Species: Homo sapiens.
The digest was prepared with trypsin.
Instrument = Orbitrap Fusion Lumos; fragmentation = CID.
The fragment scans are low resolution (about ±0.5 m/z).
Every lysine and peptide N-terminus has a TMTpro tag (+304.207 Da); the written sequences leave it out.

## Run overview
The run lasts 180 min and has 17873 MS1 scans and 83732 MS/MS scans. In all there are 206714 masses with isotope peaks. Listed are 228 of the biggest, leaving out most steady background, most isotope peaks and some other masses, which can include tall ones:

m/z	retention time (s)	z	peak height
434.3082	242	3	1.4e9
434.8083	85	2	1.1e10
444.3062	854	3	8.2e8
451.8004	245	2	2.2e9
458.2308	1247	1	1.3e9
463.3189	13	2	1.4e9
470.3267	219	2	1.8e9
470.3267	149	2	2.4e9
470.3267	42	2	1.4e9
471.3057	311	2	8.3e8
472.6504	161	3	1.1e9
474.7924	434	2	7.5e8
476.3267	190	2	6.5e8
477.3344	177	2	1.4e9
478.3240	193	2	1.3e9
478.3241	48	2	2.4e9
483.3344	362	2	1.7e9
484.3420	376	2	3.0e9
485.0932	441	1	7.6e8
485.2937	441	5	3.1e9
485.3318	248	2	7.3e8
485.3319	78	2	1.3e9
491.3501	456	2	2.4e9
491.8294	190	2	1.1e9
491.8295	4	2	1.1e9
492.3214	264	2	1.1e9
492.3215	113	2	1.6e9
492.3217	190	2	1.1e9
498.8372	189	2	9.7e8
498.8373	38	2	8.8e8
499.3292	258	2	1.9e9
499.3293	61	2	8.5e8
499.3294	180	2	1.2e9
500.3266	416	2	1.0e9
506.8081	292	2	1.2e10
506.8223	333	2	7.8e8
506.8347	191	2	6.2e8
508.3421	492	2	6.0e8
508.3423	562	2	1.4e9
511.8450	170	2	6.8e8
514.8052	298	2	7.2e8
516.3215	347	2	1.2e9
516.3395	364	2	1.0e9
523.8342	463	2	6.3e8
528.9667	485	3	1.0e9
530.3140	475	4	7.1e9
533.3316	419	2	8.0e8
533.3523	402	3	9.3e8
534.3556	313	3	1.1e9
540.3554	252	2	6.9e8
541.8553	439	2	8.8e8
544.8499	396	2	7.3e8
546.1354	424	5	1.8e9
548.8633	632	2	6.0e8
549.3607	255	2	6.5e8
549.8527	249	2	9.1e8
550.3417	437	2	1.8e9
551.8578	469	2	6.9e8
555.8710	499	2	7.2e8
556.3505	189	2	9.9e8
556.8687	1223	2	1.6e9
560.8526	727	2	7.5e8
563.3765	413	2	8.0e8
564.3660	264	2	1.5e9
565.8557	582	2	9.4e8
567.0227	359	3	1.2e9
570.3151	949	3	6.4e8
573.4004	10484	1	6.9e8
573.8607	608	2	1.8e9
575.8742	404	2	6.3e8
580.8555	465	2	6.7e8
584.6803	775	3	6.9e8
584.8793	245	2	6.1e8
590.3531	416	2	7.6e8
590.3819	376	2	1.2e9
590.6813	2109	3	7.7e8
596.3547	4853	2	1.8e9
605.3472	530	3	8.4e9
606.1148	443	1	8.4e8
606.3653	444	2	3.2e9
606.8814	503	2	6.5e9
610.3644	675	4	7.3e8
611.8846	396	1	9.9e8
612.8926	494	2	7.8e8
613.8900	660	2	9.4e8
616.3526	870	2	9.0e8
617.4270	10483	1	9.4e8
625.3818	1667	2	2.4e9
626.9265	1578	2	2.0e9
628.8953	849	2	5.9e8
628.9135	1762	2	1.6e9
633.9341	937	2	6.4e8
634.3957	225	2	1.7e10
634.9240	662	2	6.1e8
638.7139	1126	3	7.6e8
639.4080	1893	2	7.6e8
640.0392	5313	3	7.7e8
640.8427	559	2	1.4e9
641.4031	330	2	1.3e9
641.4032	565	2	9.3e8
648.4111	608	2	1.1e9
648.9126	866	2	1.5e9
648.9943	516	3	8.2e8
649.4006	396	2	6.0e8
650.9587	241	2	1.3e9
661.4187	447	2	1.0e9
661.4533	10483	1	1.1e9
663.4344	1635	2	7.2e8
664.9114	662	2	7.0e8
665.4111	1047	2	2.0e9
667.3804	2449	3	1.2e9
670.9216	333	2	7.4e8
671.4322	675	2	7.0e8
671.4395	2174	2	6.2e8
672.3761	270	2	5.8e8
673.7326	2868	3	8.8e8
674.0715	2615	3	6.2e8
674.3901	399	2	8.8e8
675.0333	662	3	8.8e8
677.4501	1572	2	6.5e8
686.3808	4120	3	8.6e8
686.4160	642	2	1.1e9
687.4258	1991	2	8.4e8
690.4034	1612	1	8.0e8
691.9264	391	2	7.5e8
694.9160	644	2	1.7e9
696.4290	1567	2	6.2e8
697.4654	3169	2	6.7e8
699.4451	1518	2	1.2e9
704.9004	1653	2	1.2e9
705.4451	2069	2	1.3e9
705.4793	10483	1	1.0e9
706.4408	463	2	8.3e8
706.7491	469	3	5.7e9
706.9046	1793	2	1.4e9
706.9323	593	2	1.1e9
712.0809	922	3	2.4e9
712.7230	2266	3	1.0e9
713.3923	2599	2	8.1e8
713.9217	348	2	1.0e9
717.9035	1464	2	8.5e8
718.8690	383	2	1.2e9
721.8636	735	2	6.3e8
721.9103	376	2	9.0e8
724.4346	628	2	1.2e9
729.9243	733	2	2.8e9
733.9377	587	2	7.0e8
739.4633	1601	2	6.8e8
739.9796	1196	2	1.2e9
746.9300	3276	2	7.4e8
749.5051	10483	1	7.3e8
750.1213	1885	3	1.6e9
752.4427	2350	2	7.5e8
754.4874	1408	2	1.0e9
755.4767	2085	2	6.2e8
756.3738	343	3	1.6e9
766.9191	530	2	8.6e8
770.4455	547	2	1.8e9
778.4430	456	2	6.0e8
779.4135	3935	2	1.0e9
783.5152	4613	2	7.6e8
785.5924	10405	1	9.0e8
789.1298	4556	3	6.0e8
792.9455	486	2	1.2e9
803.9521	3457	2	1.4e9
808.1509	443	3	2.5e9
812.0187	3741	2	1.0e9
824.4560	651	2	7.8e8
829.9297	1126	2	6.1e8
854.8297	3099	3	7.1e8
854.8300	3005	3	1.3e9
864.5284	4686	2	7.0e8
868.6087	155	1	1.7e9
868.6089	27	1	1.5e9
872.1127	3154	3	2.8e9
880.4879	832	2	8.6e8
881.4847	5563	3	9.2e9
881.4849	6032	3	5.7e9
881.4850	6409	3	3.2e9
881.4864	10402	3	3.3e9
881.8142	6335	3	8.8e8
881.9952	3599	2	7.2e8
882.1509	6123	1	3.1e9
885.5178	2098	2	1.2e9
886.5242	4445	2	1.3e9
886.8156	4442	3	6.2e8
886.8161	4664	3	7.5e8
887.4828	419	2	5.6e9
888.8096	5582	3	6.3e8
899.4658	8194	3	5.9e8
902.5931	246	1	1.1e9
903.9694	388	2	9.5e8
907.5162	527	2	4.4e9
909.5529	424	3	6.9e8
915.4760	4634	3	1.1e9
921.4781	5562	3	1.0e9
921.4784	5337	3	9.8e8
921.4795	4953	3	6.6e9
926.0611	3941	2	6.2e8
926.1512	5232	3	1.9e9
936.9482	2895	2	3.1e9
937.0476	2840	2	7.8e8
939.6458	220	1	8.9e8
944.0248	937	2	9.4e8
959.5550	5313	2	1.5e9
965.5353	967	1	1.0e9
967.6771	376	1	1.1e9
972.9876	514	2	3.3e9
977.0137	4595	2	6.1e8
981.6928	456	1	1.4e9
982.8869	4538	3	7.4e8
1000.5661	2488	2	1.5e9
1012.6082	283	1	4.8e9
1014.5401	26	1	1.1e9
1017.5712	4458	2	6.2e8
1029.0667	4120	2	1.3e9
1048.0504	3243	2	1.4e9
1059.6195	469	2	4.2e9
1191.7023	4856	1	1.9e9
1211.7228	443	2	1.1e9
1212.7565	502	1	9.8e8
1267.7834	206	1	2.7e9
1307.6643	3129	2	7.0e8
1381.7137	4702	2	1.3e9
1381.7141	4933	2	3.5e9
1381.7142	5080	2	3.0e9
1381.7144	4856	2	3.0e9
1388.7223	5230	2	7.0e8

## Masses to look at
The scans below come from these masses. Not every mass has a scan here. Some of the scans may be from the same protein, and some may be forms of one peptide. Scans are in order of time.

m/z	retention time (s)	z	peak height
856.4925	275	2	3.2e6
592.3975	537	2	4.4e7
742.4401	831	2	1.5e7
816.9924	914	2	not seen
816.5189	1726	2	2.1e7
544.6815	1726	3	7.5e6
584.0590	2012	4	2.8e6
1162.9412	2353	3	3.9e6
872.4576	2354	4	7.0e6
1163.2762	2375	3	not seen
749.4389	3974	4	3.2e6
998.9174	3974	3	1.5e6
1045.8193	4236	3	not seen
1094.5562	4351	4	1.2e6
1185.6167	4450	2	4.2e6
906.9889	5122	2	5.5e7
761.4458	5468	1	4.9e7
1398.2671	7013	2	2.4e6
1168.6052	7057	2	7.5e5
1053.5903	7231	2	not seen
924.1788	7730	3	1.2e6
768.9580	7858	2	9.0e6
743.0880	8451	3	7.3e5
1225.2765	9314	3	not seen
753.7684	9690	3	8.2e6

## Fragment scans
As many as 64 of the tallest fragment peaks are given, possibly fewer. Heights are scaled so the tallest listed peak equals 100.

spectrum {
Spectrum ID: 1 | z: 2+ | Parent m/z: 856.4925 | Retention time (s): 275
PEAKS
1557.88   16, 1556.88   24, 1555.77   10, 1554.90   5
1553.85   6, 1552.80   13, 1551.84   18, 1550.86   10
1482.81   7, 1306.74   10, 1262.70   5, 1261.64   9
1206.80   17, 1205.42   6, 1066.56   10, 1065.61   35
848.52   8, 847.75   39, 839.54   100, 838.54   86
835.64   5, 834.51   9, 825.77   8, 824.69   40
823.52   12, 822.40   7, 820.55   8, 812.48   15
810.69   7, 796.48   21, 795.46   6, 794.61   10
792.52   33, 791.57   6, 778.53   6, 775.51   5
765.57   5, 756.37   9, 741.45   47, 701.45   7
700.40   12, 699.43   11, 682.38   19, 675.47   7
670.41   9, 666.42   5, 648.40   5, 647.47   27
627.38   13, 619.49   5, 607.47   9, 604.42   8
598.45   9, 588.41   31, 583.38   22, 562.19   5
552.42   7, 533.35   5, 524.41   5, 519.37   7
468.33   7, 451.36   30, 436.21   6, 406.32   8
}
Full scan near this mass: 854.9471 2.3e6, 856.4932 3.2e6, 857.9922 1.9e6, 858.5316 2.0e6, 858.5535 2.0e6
Assignment: TLQPSSQNTK
How sure: 0.99
From: Chromatin assembly factor 1 subunit B (CHAF1B, Q13112)
Labelled peaks: 406.32 = b1 | 451.36 = y1 | 519.37 = b2 | 533.35 = y7++ | 552.42 = y2 | 588.41 = y8-H2O++ | 619.49 = a3 | 647.47 = b3 | 666.42 = y3 | 794.61 = y4 | 795.46 = y4 iso1 | 847.75 = p-H2O++ | 1065.61 = y7 | 1066.56 = y7 iso1 | 1261.64 = b9 | 1262.70 = b9 iso1 | 1306.74 = y9

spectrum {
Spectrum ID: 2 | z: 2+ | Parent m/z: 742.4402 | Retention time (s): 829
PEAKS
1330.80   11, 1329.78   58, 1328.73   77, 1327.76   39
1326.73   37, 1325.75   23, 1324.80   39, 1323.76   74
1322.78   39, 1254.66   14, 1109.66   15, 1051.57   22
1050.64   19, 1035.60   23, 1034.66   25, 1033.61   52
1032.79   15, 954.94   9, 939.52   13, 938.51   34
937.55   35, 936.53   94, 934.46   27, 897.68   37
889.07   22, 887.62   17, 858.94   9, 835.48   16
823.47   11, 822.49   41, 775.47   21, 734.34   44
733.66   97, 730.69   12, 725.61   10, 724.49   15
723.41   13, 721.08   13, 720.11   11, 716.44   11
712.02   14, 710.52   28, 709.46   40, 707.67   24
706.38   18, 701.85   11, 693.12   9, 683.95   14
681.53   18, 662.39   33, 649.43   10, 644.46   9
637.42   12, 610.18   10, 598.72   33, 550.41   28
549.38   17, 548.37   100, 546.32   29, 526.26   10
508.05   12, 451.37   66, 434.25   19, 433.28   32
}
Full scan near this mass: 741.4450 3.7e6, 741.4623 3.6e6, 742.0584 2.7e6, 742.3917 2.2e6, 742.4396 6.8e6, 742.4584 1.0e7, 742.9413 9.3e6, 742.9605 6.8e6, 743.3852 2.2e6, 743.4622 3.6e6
Assignment: ENWTVVK
How sure: 0.95
From: Chromatin assembly factor 1 subunit B (CHAF1B, Q13112)
Labelled peaks: 433.28 = y1-H2O | 434.25 = b1 | 451.37 = y1 | 548.37 = b2 | 549.38 = b2 iso1 | 550.41 = y2 | 649.43 = y3 | 706.38 = a3 | 716.44 = b3-H2O | 733.66 = p-H2O++ | 734.34 = b3 | 835.48 = b4 | 934.46 = b5 | 936.53 = y5 | 937.55 = y5 iso1 | 1033.61 = b6 | 1034.66 = b6 iso1 | 1050.64 = y6

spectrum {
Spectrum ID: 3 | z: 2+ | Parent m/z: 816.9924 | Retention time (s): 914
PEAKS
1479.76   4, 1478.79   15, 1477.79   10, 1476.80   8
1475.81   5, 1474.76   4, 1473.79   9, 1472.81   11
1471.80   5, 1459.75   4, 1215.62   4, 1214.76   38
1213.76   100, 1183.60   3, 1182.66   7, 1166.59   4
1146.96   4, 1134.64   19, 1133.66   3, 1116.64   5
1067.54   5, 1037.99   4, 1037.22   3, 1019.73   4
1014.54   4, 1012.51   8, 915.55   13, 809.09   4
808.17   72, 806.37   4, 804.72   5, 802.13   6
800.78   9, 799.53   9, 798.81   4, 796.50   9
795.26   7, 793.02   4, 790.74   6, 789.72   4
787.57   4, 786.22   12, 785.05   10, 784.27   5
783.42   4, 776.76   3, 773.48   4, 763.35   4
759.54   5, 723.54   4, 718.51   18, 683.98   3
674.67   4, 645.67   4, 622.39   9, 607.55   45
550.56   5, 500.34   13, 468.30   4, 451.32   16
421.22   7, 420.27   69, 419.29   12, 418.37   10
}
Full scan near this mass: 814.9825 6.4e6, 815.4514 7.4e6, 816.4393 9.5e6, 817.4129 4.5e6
Assignment: DPPSITPAVK
How sure: 0.99
From: Chromatin assembly factor 1 subunit B (CHAF1B, Q13112)
Labelled peaks: 420.27 = b1 | 421.22 = b1 iso1 | 451.32 = y1 | 607.55 = y9++ | 718.51 = y4 | 796.50 = b5-H2O | 808.17 = p-H2O++ | 915.55 = b6 | 1012.51 = b7 | 1019.73 = y7 | 1116.64 = y8 | 1182.66 = b9 | 1183.60 = b9 iso1 | 1213.76 = y9 | 1214.76 = y9 iso1

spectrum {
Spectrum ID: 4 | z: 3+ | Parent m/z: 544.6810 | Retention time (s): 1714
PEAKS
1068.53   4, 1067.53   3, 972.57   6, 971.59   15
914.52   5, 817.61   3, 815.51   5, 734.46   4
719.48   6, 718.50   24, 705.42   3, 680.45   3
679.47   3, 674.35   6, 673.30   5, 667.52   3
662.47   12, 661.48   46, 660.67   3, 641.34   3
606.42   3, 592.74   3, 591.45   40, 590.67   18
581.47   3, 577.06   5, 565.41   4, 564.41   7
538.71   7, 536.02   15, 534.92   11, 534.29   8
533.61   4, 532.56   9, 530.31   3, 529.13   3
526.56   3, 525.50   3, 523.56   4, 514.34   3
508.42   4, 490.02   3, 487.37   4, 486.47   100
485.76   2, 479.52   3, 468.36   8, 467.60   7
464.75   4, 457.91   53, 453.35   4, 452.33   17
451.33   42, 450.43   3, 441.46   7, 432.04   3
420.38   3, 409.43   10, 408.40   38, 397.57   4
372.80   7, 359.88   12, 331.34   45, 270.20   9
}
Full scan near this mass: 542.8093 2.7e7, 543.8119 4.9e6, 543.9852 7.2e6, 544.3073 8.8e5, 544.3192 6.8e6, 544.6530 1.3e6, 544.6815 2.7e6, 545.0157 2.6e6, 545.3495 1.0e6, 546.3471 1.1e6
Assignment: SPAIAAVGPIK
How sure: 0.99
From: Mitochondrial-processing peptidase subunit beta (PMPCB, O75439)
Labelled peaks: 331.34 = y3++ | 359.88 = y4++ | 372.80 = b5++ | 408.40 = b6++ | 451.33 = y1 | 452.33 = y1 iso1 | 457.91 = b7++ | 486.47 = b8++ | 534.92 = b9++ | 564.41 = y2 | 591.45 = b10++ | 661.48 = y3 | 662.47 = y3 iso1 | 718.50 = y4 | 719.48 = y4 iso1 | 815.51 = b6 | 817.61 = y5 | 914.52 = b7 | 971.59 = b8 | 972.57 = b8 iso1

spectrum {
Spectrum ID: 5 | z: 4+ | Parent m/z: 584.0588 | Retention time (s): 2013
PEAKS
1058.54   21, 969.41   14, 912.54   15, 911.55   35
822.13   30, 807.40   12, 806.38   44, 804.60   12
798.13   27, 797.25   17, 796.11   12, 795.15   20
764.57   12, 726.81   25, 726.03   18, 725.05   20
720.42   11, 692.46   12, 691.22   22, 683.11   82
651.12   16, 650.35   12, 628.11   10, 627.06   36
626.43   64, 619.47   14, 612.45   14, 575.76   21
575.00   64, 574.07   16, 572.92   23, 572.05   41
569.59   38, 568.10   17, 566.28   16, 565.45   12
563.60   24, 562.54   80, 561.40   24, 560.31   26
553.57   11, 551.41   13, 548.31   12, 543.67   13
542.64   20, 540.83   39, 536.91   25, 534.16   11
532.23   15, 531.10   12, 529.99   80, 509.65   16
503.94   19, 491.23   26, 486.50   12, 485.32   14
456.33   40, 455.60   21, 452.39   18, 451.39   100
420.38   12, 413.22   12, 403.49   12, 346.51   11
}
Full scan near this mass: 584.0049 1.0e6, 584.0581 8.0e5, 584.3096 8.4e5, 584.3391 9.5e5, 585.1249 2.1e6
Assignment: DKEVGNLYDMFHTR
How sure: 0.99
From: Deoxynucleoside triphosphate triphosphohydrolase SAMHD1 (SAMHD1, Q9Y3Z3)
Labelled peaks: 413.22 = y3 | 420.38 = b1 | 485.32 = y7++ | 540.83 = b4++ | 560.31 = y4 | 569.59 = b5++ | 626.43 = b6++ | 683.11 = b7++ | 691.22 = y5 | 764.57 = b8++ | 806.38 = y6 | 807.40 = y6 iso1 | 822.13 = b9++ | 969.41 = y7

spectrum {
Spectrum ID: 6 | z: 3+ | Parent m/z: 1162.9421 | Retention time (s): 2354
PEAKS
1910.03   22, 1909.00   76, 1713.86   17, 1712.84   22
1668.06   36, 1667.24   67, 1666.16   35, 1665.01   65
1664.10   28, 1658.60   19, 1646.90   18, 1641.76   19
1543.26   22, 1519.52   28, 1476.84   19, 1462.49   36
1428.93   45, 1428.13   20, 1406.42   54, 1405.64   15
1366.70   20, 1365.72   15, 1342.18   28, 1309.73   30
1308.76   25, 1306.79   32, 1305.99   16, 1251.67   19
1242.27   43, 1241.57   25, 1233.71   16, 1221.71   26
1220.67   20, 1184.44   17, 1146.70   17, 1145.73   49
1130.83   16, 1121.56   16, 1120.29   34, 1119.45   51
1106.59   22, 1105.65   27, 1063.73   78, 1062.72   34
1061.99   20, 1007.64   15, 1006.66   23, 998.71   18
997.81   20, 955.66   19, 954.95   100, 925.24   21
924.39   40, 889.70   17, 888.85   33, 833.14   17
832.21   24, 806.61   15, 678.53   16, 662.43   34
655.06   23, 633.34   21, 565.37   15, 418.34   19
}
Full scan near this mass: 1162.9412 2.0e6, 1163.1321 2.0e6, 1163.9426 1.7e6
Assignment: VNDNKEPEQIAFQDEDEAQLNK
How sure: 0.99
From: Chromatin assembly factor 1 subunit B (CHAF1B, Q13112)
Labelled peaks: 565.37 = y2 | 633.34 = b3 | 655.06 = b6++ | 678.53 = y3 | 806.61 = y4 | 832.21 = b9++ | 888.85 = b10++ | 924.39 = b11++ | 997.81 = b12++ | 1006.66 = y6 | 1007.64 = y6 iso1 | 1061.99 = b13++ | 1119.45 = b14++ | 1121.56 = y7 | 1145.73 = y17-H2O++ | 1233.71 = y8-NH3 | 1241.57 = b16++ | 1305.99 = b17++ | 1308.76 = b6 | 1365.72 = y9 | 1405.64 = b7 or b19++ | 1428.13 = y19++

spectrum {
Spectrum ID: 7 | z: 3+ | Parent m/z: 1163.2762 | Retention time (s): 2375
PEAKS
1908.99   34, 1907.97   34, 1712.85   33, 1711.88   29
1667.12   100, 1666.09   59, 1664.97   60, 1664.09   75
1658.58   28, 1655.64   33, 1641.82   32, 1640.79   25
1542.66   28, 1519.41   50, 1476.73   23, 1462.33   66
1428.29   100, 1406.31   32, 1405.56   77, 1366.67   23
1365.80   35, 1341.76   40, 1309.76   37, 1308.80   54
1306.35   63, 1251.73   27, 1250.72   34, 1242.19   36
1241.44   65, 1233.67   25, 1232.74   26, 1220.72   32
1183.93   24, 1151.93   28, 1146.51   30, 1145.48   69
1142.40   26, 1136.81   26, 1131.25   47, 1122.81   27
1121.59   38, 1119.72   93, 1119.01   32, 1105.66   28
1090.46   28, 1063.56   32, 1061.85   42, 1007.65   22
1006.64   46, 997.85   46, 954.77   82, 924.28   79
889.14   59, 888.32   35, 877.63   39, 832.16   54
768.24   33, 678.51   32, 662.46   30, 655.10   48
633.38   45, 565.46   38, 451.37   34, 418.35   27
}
Assignment: VNDN[Deamidated]KEPEQIAFQDEDEAQLNK
How sure: 0.50
Alternatives: VN[Deamidated]DNKEPEQIAFQDEDEAQLNK, 0.15; VNDNKEPEQ[Deamidated]IAFQDEDEAQLNK, 0.15; VNDNKEPEQIAFQ[Deamidated]DEDEAQLNK, 0.05
Positional isomers that this scan does not fully resolve.
From: Chromatin assembly factor 1 subunit B (CHAF1B, Q13112)
Labelled peaks for the first candidate: 451.37 = y1 | 565.46 = y2 | 633.38 = b3 | 678.51 = y3 | 877.63 = y5 | 889.14 = b10++ | 1006.64 = y6 | 1007.65 = y6 iso1 | 1090.46 = y16++ | 1119.72 = b14++ | 1121.59 = y7 | 1183.93 = b15++ | 1232.74 = y8-H2O or b16-H2O++ | 1250.72 = y8 | 1251.73 = y8 iso1 | 1306.35 = b17++ | 1341.76 = b18++ | 1365.80 = y9 | 1366.67 = y9 iso1 | 1405.56 = b19++ | 1428.29 = y19++ | 1462.33 = b20++ | 1476.73 = y10-NH3 or y20-H2O++ | 1519.41 = b21++ | 1542.66 = y21++ | 1640.79 = y11 | 1664.09 = b9 | 1664.97 = b9 iso1 | 1711.88 = y12 | 1712.85 = y12 iso1

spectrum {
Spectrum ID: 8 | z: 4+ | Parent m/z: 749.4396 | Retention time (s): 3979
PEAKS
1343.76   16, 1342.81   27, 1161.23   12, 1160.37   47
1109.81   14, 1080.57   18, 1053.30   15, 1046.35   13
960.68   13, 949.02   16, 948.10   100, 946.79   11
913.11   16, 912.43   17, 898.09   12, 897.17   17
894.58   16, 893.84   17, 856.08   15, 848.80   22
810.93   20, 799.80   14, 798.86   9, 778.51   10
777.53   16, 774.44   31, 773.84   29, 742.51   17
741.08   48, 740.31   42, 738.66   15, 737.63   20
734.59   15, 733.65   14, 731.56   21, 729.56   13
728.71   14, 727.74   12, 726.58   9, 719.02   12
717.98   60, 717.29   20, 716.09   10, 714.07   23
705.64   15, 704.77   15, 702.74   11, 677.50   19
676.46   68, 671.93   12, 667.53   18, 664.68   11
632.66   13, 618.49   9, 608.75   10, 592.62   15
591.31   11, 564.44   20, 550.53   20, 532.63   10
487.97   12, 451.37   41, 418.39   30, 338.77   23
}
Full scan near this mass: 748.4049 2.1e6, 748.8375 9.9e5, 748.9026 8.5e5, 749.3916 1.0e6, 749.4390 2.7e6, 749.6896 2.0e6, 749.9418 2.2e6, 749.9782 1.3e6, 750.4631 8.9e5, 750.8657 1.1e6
Assignment: NFTKPQDGDVIAPLITPQK
How sure: 0.99
From: Deoxynucleoside triphosphate triphosphohydrolase SAMHD1 (SAMHD1, Q9Y3Z3)
Labelled peaks: 338.77 = y3++ | 451.37 = y1 | 550.53 = b4++ | 667.53 = b3 | 676.46 = y3 | 677.50 = y3 iso1 | 741.08 = y11-H2O++ | 777.53 = y4 | 856.08 = b10++ | 912.43 = b11++ | 948.10 = b12++ | 1053.30 = b14++ | 1109.81 = b15++ | 1160.37 = b16++

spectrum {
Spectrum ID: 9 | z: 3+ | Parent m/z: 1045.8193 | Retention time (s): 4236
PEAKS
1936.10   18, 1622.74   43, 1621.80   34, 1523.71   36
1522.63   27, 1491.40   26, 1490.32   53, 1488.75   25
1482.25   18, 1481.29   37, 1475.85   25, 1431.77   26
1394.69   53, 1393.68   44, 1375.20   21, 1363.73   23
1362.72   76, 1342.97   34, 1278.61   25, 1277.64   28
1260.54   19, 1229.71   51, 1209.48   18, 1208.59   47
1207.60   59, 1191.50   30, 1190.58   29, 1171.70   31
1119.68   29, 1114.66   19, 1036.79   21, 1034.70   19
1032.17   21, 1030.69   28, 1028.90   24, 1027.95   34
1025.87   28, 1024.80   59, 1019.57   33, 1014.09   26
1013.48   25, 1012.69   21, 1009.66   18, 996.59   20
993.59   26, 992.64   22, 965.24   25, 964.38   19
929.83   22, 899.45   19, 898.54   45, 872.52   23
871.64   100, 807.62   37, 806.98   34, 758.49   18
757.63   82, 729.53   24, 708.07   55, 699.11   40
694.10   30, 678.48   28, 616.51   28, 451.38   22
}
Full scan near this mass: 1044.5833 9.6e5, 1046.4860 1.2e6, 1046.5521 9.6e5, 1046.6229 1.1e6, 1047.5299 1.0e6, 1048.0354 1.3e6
Assignment: EYWDYESHVVEWGN[Deamidated]QDDYQLVR
How sure: 0.75
Alternatives: EYWDYESHVVEWGNQ[Deamidated]DDYQLVR, 0.20
Positional isomers that this scan does not fully resolve.
From: Casein kinase II subunit alpha (CSNK2A1, P68400) (or a close relative)
Labelled peaks for the first candidate: 678.48 = y5 | 708.07 = b8++ | 757.63 = b9++ | 806.98 = b10++ | 871.64 = b11++ | 898.54 = b4 | 899.45 = b4 iso1 | 929.83 = y15++ | 964.38 = b12++ or y16-H2O++ | 1114.66 = b15++ | 1119.68 = y18++ | 1190.58 = b6 | 1208.59 = y10 | 1209.48 = y10 iso1 | 1229.71 = b17++ | 1277.64 = b7 | 1278.61 = b7 iso1 | 1375.20 = b19++ | 1394.69 = y11 | 1431.77 = b20++ | 1481.29 = b21++ | 1523.71 = y12 | 1622.74 = y13

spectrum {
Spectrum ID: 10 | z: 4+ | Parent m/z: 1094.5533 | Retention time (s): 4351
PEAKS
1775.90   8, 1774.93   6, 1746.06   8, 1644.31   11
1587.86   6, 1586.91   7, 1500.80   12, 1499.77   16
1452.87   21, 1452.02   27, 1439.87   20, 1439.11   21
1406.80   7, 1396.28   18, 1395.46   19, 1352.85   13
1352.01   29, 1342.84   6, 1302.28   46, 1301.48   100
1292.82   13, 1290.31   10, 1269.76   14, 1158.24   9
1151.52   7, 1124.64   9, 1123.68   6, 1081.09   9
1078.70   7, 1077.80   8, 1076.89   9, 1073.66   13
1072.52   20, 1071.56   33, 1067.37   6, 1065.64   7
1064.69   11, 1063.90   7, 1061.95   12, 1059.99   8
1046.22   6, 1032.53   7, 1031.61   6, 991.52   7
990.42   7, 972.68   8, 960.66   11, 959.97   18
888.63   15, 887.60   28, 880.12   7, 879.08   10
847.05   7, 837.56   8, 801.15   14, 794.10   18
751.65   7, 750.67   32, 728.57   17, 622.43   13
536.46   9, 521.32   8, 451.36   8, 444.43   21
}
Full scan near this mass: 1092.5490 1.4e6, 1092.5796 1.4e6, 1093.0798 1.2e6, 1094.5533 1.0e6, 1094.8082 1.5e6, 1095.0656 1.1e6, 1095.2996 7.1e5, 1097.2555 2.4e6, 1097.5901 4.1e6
Assignment: TDTPPSSVPTSVISTPSTEEIQSETPGDAQGSPPELK
How sure: 0.90
From: Chromatin assembly factor 1 subunit B (CHAF1B, Q13112)
Labelled peaks: 444.43 = y5++ | 451.36 = y1 | 521.32 = b2 | 622.43 = b3 | 750.67 = y12++ | 794.10 = b13++ | 801.15 = y13++ | 837.56 = b14++ | 887.60 = y5 | 888.63 = y5 iso1 | 972.68 = b7-H2O | 990.42 = b7 | 1031.61 = y7 | 1071.56 = b8-H2O | 1072.52 = b8-H2O iso1 | 1269.76 = b10-H2O | 1301.48 = y22++ | 1342.84 = y23-H2O++ | 1352.01 = y23++ | 1395.46 = y24++ | 1439.11 = b25++ | 1452.02 = y25++ | 1499.77 = y12 | 1500.80 = y12 iso1 | 1586.91 = b13 | 1587.86 = b13 iso1 | 1644.31 = y29++ | 1774.93 = b15 | 1775.90 = b15 iso1

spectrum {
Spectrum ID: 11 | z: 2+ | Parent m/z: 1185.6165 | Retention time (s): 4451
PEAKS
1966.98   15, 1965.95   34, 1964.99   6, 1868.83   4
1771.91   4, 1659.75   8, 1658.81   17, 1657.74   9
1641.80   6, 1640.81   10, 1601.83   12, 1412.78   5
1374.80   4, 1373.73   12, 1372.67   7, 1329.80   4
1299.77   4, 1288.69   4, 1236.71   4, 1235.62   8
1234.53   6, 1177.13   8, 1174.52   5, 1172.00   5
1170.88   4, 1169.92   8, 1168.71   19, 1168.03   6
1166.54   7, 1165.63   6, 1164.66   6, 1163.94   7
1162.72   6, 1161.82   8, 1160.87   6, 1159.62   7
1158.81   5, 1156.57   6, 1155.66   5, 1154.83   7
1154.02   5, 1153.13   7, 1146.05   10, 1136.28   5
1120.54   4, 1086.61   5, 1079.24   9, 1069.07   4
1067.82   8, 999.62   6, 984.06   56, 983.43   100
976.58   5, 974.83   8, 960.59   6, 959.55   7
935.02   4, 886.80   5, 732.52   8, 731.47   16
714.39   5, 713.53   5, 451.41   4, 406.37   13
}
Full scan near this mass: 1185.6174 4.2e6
Assignment: TPPLGPMPNSDIDLSNLER
How sure: 0.90
From: Large ribosomal subunit protein mL38 (MRPL38, Q96DV4)
Labelled peaks: 406.37 = b1 | 731.47 = y6 | 732.52 = y6 iso1 | 959.55 = y8 | 983.43 = y18++ | 1067.82 = a8 | 1161.82 = y10 | 1162.72 = y10 iso1 | 1372.67 = y12 | 1640.81 = y15-NH3 | 1641.80 = y15-NH3 iso1 | 1657.74 = y15 | 1964.99 = y18

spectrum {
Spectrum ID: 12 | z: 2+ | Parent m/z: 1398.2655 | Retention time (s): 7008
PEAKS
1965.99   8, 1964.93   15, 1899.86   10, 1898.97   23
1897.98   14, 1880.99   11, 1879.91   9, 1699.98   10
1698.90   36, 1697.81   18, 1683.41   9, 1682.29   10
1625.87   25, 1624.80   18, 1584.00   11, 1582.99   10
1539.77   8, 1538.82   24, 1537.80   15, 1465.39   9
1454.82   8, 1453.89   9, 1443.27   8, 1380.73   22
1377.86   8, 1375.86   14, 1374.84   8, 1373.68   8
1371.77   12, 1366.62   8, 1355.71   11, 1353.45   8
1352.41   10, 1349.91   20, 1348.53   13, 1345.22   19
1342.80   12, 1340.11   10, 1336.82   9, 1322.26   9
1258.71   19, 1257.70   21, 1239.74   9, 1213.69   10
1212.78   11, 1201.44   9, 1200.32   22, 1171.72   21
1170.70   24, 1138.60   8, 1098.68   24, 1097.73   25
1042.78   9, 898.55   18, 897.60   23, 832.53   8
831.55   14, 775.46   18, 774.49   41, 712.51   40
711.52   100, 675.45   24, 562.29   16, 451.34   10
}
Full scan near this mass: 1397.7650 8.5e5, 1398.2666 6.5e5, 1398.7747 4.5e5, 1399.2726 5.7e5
Assignment: EQIVGPLESPVEDSLWPYK with an M+1 precursor
How sure: 0.99
From: Deoxynucleoside triphosphate triphosphohydrolase SAMHD1 (SAMHD1, Q9Y3Z3)
Labelled peaks: 451.34 = y1 | 562.29 = b2 | 675.45 = b3 | 711.52 = y3 | 712.51 = y3 iso1 | 774.49 = b4 | 775.46 = b4 iso1 | 831.55 = b5 | 832.53 = b5 iso1 | 897.60 = y4 | 1097.73 = y6 | 1170.70 = b8 | 1171.72 = b8 iso1 | 1212.78 = y7 | 1213.69 = y7 iso1 | 1239.74 = b9-H2O | 1257.70 = b9 | 1258.71 = b9 iso1 | 1336.82 = b10-H2O | 1453.89 = b11 | 1454.82 = b11 iso1 | 1537.80 = y10 | 1582.99 = b12 | 1584.00 = b12 iso1 | 1624.80 = y11 | 1697.81 = b13 | 1879.91 = b15-H2O | 1897.98 = b15

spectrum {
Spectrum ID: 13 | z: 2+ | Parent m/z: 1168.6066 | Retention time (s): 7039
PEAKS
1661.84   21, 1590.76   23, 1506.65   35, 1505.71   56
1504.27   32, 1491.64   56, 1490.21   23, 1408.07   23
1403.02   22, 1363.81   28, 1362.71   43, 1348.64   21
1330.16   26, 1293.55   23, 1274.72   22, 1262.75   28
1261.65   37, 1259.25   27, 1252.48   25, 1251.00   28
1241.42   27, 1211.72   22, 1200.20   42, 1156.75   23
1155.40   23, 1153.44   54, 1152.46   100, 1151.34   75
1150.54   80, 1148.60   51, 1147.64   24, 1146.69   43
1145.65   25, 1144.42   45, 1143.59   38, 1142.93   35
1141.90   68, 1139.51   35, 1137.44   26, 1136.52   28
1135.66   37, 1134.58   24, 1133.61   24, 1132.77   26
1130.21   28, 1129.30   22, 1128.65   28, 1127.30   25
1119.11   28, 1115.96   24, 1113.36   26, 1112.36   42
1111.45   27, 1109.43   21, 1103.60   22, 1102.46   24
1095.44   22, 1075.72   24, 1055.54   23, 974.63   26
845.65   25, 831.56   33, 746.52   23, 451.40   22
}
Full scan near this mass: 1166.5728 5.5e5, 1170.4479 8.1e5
Assignment: AVAEAVETGEEDVIMEALR
How sure: 0.90
From: Chaperone Ric-8A (RIC8A, Q9NPQ8)
Labelled peaks: 746.52 = b5 or y13++ | 831.56 = y7 or y15++ | 845.65 = b6 | 974.63 = b7 | 1075.72 = b8 or y9 | 1132.77 = b9 | 1261.65 = y11 | 1262.75 = y11 iso1 | 1362.71 = y12 | 1363.81 = y12 iso1 | 1491.64 = y13 | 1505.71 = b12 | 1506.65 = b12 iso1 | 1590.76 = y14 | 1661.84 = y15

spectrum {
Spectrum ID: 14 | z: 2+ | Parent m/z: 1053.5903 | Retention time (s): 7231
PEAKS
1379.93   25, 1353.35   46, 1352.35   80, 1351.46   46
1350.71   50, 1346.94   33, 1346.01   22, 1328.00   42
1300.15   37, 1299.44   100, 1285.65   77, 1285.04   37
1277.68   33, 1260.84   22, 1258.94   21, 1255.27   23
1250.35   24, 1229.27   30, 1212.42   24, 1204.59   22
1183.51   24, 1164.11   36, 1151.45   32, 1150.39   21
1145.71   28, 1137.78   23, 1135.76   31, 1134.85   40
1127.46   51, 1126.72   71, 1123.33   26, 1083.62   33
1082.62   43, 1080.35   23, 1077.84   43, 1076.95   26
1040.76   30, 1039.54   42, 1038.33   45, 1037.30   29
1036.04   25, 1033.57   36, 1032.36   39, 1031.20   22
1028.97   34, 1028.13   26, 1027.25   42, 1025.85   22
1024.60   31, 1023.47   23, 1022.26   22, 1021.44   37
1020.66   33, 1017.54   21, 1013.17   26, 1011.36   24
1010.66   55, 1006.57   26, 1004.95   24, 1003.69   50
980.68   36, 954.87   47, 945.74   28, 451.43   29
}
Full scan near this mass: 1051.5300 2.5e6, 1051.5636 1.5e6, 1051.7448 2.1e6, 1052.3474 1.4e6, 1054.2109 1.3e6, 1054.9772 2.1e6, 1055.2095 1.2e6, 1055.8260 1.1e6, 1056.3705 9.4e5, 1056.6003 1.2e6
Assignment: unknown

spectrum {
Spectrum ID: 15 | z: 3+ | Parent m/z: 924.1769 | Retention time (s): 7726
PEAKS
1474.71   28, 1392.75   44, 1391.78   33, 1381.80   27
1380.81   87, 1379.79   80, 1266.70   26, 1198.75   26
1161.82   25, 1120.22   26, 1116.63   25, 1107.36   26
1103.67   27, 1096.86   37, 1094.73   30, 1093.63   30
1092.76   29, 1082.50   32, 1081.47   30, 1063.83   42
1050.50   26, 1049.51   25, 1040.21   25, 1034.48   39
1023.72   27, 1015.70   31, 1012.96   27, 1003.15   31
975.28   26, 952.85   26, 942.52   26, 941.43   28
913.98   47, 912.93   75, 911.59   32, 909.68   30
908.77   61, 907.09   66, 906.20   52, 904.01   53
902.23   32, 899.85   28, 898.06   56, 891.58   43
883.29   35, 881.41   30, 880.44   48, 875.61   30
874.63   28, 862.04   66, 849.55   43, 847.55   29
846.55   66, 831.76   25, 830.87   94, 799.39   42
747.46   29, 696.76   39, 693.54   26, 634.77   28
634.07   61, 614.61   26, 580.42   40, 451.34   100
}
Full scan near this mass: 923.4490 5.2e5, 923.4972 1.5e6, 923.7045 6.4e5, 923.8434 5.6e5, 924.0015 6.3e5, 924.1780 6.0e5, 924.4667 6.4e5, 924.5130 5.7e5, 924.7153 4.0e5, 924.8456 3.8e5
Assignment: SELLVEQYLPLTEEELEK
How sure: 0.99
From: Perilipin-2 (PLIN2, Q99541)
Labelled peaks: 451.34 = y1 | 580.42 = y2 | 693.54 = y3 | 696.76 = y9++ | 747.46 = b4 | 846.55 = b5 | 847.55 = b5 iso1 | 975.28 = b14++ | 1012.96 = y14++ | 1103.67 = b7 | 1116.63 = y16-H2O++ | 1266.70 = b8 | 1379.79 = b9 | 1391.78 = y9

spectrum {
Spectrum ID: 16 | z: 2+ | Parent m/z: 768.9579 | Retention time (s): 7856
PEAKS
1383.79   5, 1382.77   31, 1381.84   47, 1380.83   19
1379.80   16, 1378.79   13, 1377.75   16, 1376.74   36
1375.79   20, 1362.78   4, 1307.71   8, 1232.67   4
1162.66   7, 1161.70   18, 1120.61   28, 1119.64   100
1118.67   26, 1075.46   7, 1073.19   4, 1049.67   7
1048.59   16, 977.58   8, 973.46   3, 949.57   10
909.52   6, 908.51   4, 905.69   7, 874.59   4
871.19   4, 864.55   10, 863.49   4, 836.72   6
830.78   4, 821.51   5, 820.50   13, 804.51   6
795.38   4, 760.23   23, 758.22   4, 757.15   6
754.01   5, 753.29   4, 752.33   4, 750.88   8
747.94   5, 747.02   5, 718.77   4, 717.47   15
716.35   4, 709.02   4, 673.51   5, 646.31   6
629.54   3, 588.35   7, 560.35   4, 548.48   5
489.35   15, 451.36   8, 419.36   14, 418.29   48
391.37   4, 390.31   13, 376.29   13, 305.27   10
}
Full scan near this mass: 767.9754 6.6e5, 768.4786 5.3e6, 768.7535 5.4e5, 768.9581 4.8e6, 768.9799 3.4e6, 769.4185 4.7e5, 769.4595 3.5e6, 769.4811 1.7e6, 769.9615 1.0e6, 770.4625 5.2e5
Assignment: AIVEFLSNLAR
How sure: 0.99
From: Chromatin assembly factor 1 subunit B (CHAF1B, Q13112)
Labelled peaks: 376.29 = b1 | 489.35 = b2 | 588.35 = b3 | 673.51 = y6 | 717.47 = b4 | 760.23 = p-H2O++ | 820.50 = y7 | 821.51 = y7 iso1 | 864.55 = b5 | 949.57 = y8 | 977.58 = b6 | 1048.59 = y9 | 1049.67 = y9 iso1 | 1161.70 = y10 | 1162.66 = y10 iso1 | 1362.78 = b10

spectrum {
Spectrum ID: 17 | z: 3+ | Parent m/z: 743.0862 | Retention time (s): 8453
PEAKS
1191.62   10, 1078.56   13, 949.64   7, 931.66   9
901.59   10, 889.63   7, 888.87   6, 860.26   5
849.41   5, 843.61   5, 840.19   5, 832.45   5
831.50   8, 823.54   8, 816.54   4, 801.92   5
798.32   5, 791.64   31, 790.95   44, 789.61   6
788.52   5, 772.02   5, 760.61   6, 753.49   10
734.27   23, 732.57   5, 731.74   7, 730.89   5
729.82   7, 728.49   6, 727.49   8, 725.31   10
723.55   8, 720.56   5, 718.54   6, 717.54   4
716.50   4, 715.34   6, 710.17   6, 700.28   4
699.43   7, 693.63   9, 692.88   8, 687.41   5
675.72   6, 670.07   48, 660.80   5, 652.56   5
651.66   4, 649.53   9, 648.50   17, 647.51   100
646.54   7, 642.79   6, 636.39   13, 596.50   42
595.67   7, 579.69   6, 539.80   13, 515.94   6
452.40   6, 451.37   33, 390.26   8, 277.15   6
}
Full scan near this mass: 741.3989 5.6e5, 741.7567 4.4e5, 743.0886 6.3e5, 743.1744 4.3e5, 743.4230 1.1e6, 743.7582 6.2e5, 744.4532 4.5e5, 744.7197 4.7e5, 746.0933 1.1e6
Assignment: FDADPVELFEIPVK
How sure: 0.99
From: Glycerophosphocholine phosphodiesterase GPCPD1 (GPCPD1, Q9NPB8)
Labelled peaks: 451.37 = y1 | 539.80 = b7++ | 596.50 = b8++ | 647.51 = y3 | 648.50 = y3 iso1 | 670.07 = b9++ | 734.27 = b10++ | 753.49 = b4 | 760.61 = y4 | 790.95 = b11++ | 889.63 = y5 | 931.66 = b6-H2O | 949.64 = b6 | 1078.56 = b7 | 1191.62 = b8

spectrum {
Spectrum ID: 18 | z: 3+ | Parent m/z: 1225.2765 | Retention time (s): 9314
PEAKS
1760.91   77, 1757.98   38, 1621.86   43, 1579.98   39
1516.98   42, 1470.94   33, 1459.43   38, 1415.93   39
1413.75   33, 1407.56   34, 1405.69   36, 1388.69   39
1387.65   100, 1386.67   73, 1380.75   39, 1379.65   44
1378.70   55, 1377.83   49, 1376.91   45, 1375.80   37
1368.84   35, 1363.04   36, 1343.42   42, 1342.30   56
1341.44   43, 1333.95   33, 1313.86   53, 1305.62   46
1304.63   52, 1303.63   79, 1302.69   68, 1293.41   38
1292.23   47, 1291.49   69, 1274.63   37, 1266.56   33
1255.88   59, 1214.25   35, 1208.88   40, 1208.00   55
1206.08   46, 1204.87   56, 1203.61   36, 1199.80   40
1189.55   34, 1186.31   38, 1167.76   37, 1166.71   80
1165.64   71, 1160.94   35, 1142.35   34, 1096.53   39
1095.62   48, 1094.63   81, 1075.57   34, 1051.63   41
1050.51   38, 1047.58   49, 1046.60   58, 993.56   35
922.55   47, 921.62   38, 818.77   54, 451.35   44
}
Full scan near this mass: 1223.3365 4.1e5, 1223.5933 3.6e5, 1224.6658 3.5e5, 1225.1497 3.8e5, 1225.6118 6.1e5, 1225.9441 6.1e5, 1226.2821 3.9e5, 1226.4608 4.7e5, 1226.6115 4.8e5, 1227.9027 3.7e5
Assignment: EMQEVETNLQEVVFDYLHATAYQNTALGR
How sure: 0.90
From: Mitochondrial-processing peptidase subunit beta (PMPCB, O75439)
Labelled peaks: 922.55 = y8 | 993.56 = y9 | 1050.51 = b6 | 1094.63 = y10 | 1095.62 = y10 iso1 | 1165.64 = y11 | 1302.69 = y12 | 1341.44 = b20++ | 1376.91 = b21++ | 1378.70 = b9 | 1379.65 = b9 iso1

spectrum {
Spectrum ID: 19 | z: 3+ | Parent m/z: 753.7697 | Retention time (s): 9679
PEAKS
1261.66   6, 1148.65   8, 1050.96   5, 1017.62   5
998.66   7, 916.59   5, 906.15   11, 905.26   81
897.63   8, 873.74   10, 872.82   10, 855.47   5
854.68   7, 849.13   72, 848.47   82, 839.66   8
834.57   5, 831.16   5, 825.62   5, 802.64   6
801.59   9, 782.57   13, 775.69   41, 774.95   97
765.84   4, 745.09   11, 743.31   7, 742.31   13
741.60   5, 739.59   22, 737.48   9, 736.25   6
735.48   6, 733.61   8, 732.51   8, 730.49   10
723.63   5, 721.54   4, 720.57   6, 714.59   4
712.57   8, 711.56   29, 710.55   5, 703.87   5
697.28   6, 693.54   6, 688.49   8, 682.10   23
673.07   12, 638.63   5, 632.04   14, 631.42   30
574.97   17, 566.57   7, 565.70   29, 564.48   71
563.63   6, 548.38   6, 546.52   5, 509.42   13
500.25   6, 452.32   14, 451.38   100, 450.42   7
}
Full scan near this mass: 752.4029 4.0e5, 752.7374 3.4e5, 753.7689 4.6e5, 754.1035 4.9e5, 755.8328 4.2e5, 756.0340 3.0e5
Assignment: VGNIIDTMITDAFLK
How sure: 0.99
From: Deoxynucleoside triphosphate triphosphohydrolase SAMHD1 (SAMHD1, Q9Y3Z3)
Labelled peaks: 451.38 = y1 | 452.32 = y1 iso1 | 509.42 = b7++ | 546.52 = y2-H2O | 564.48 = y2 | 574.97 = b8++ | 631.42 = b9++ | 682.10 = b10++ | 688.49 = b4 | 693.54 = y3-H2O | 711.56 = y3 | 712.57 = y3 iso1 | 739.59 = b11++ | 774.95 = b12++ | 782.57 = y4 | 801.59 = b5 | 839.66 = b13-H2O++ | 848.47 = b13++ | 897.63 = y5 | 905.26 = b14++ | 916.59 = b6 | 998.66 = y6 | 1017.62 = b7 | 1148.65 = b8

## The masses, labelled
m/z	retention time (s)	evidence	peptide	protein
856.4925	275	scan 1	TLQPSSQNTK	CHAF1B
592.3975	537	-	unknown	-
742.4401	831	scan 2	ENWTVVK	CHAF1B
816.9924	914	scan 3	DPPSITPAVK	CHAF1B
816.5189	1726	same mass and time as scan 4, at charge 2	SPAIAAVGPIK	PMPCB
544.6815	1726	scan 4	SPAIAAVGPIK	PMPCB
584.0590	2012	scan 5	DKEVGNLYDMFHTR	SAMHD1
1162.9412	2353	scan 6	VNDNKEPEQIAFQDEDEAQLNK	CHAF1B
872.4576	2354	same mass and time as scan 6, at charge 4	VNDNKEPEQIAFQDEDEAQLNK	CHAF1B
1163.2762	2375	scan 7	VNDN[Deamidated]KEPEQIAFQDEDEAQLNK (site uncertain)	CHAF1B
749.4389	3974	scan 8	NFTKPQDGDVIAPLITPQK	SAMHD1
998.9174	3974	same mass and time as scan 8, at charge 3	NFTKPQDGDVIAPLITPQK	SAMHD1
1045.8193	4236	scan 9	EYWDYESHVVEWGN[Deamidated]QDDYQLVR (site uncertain)	CSNK2A1 (or a close relative)
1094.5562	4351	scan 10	TDTPPSSVPTSVISTPSTEEIQSETPGDAQGSPPELK	CHAF1B
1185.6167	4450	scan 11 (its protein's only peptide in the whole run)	TPPLGPMPNSDIDLSNLER	MRPL38 (rests on one peptide)
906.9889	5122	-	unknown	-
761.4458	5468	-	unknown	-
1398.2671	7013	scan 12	EQIVGPLESPVEDSLWPYK with an M+1 precursor	SAMHD1
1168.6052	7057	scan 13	AVAEAVETGEEDVIMEALR	RIC8A
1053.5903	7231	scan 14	unknown	-
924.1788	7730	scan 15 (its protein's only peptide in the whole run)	SELLVEQYLPLTEEELEK	PLIN2 (rests on one peptide)
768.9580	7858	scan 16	AIVEFLSNLAR	CHAF1B
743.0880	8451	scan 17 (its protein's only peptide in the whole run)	FDADPVELFEIPVK	GPCPD1 (rests on one peptide)
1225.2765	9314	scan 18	EMQEVETNLQEVVFDYLHATAYQNTALGR	PMPCB
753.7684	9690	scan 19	VGNIIDTMITDAFLK	SAMHD1

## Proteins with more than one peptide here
- Scans 1, 2, 3, 6, 7, 10 and 16: 6 peptides of Chromatin assembly factor 1 subunit B (CHAF1B, Q13112). These scans cover residues 54-64, 95-123, 448-457, 468-477 and 507-543 of its 559 residues.
- Scans 4 and 18: 2 peptides of Mitochondrial-processing peptidase subunit beta (PMPCB, O75439). These scans cover residues 181-209 and 462-472 of its 489 residues.
- Scans 5, 8, 12 and 19: 4 peptides of Deoxynucleoside triphosphate triphosphohydrolase SAMHD1 (SAMHD1, Q9Y3Z3). These scans cover residues 270-288, 353-366, 378-392 and 577-595 of its 626 residues.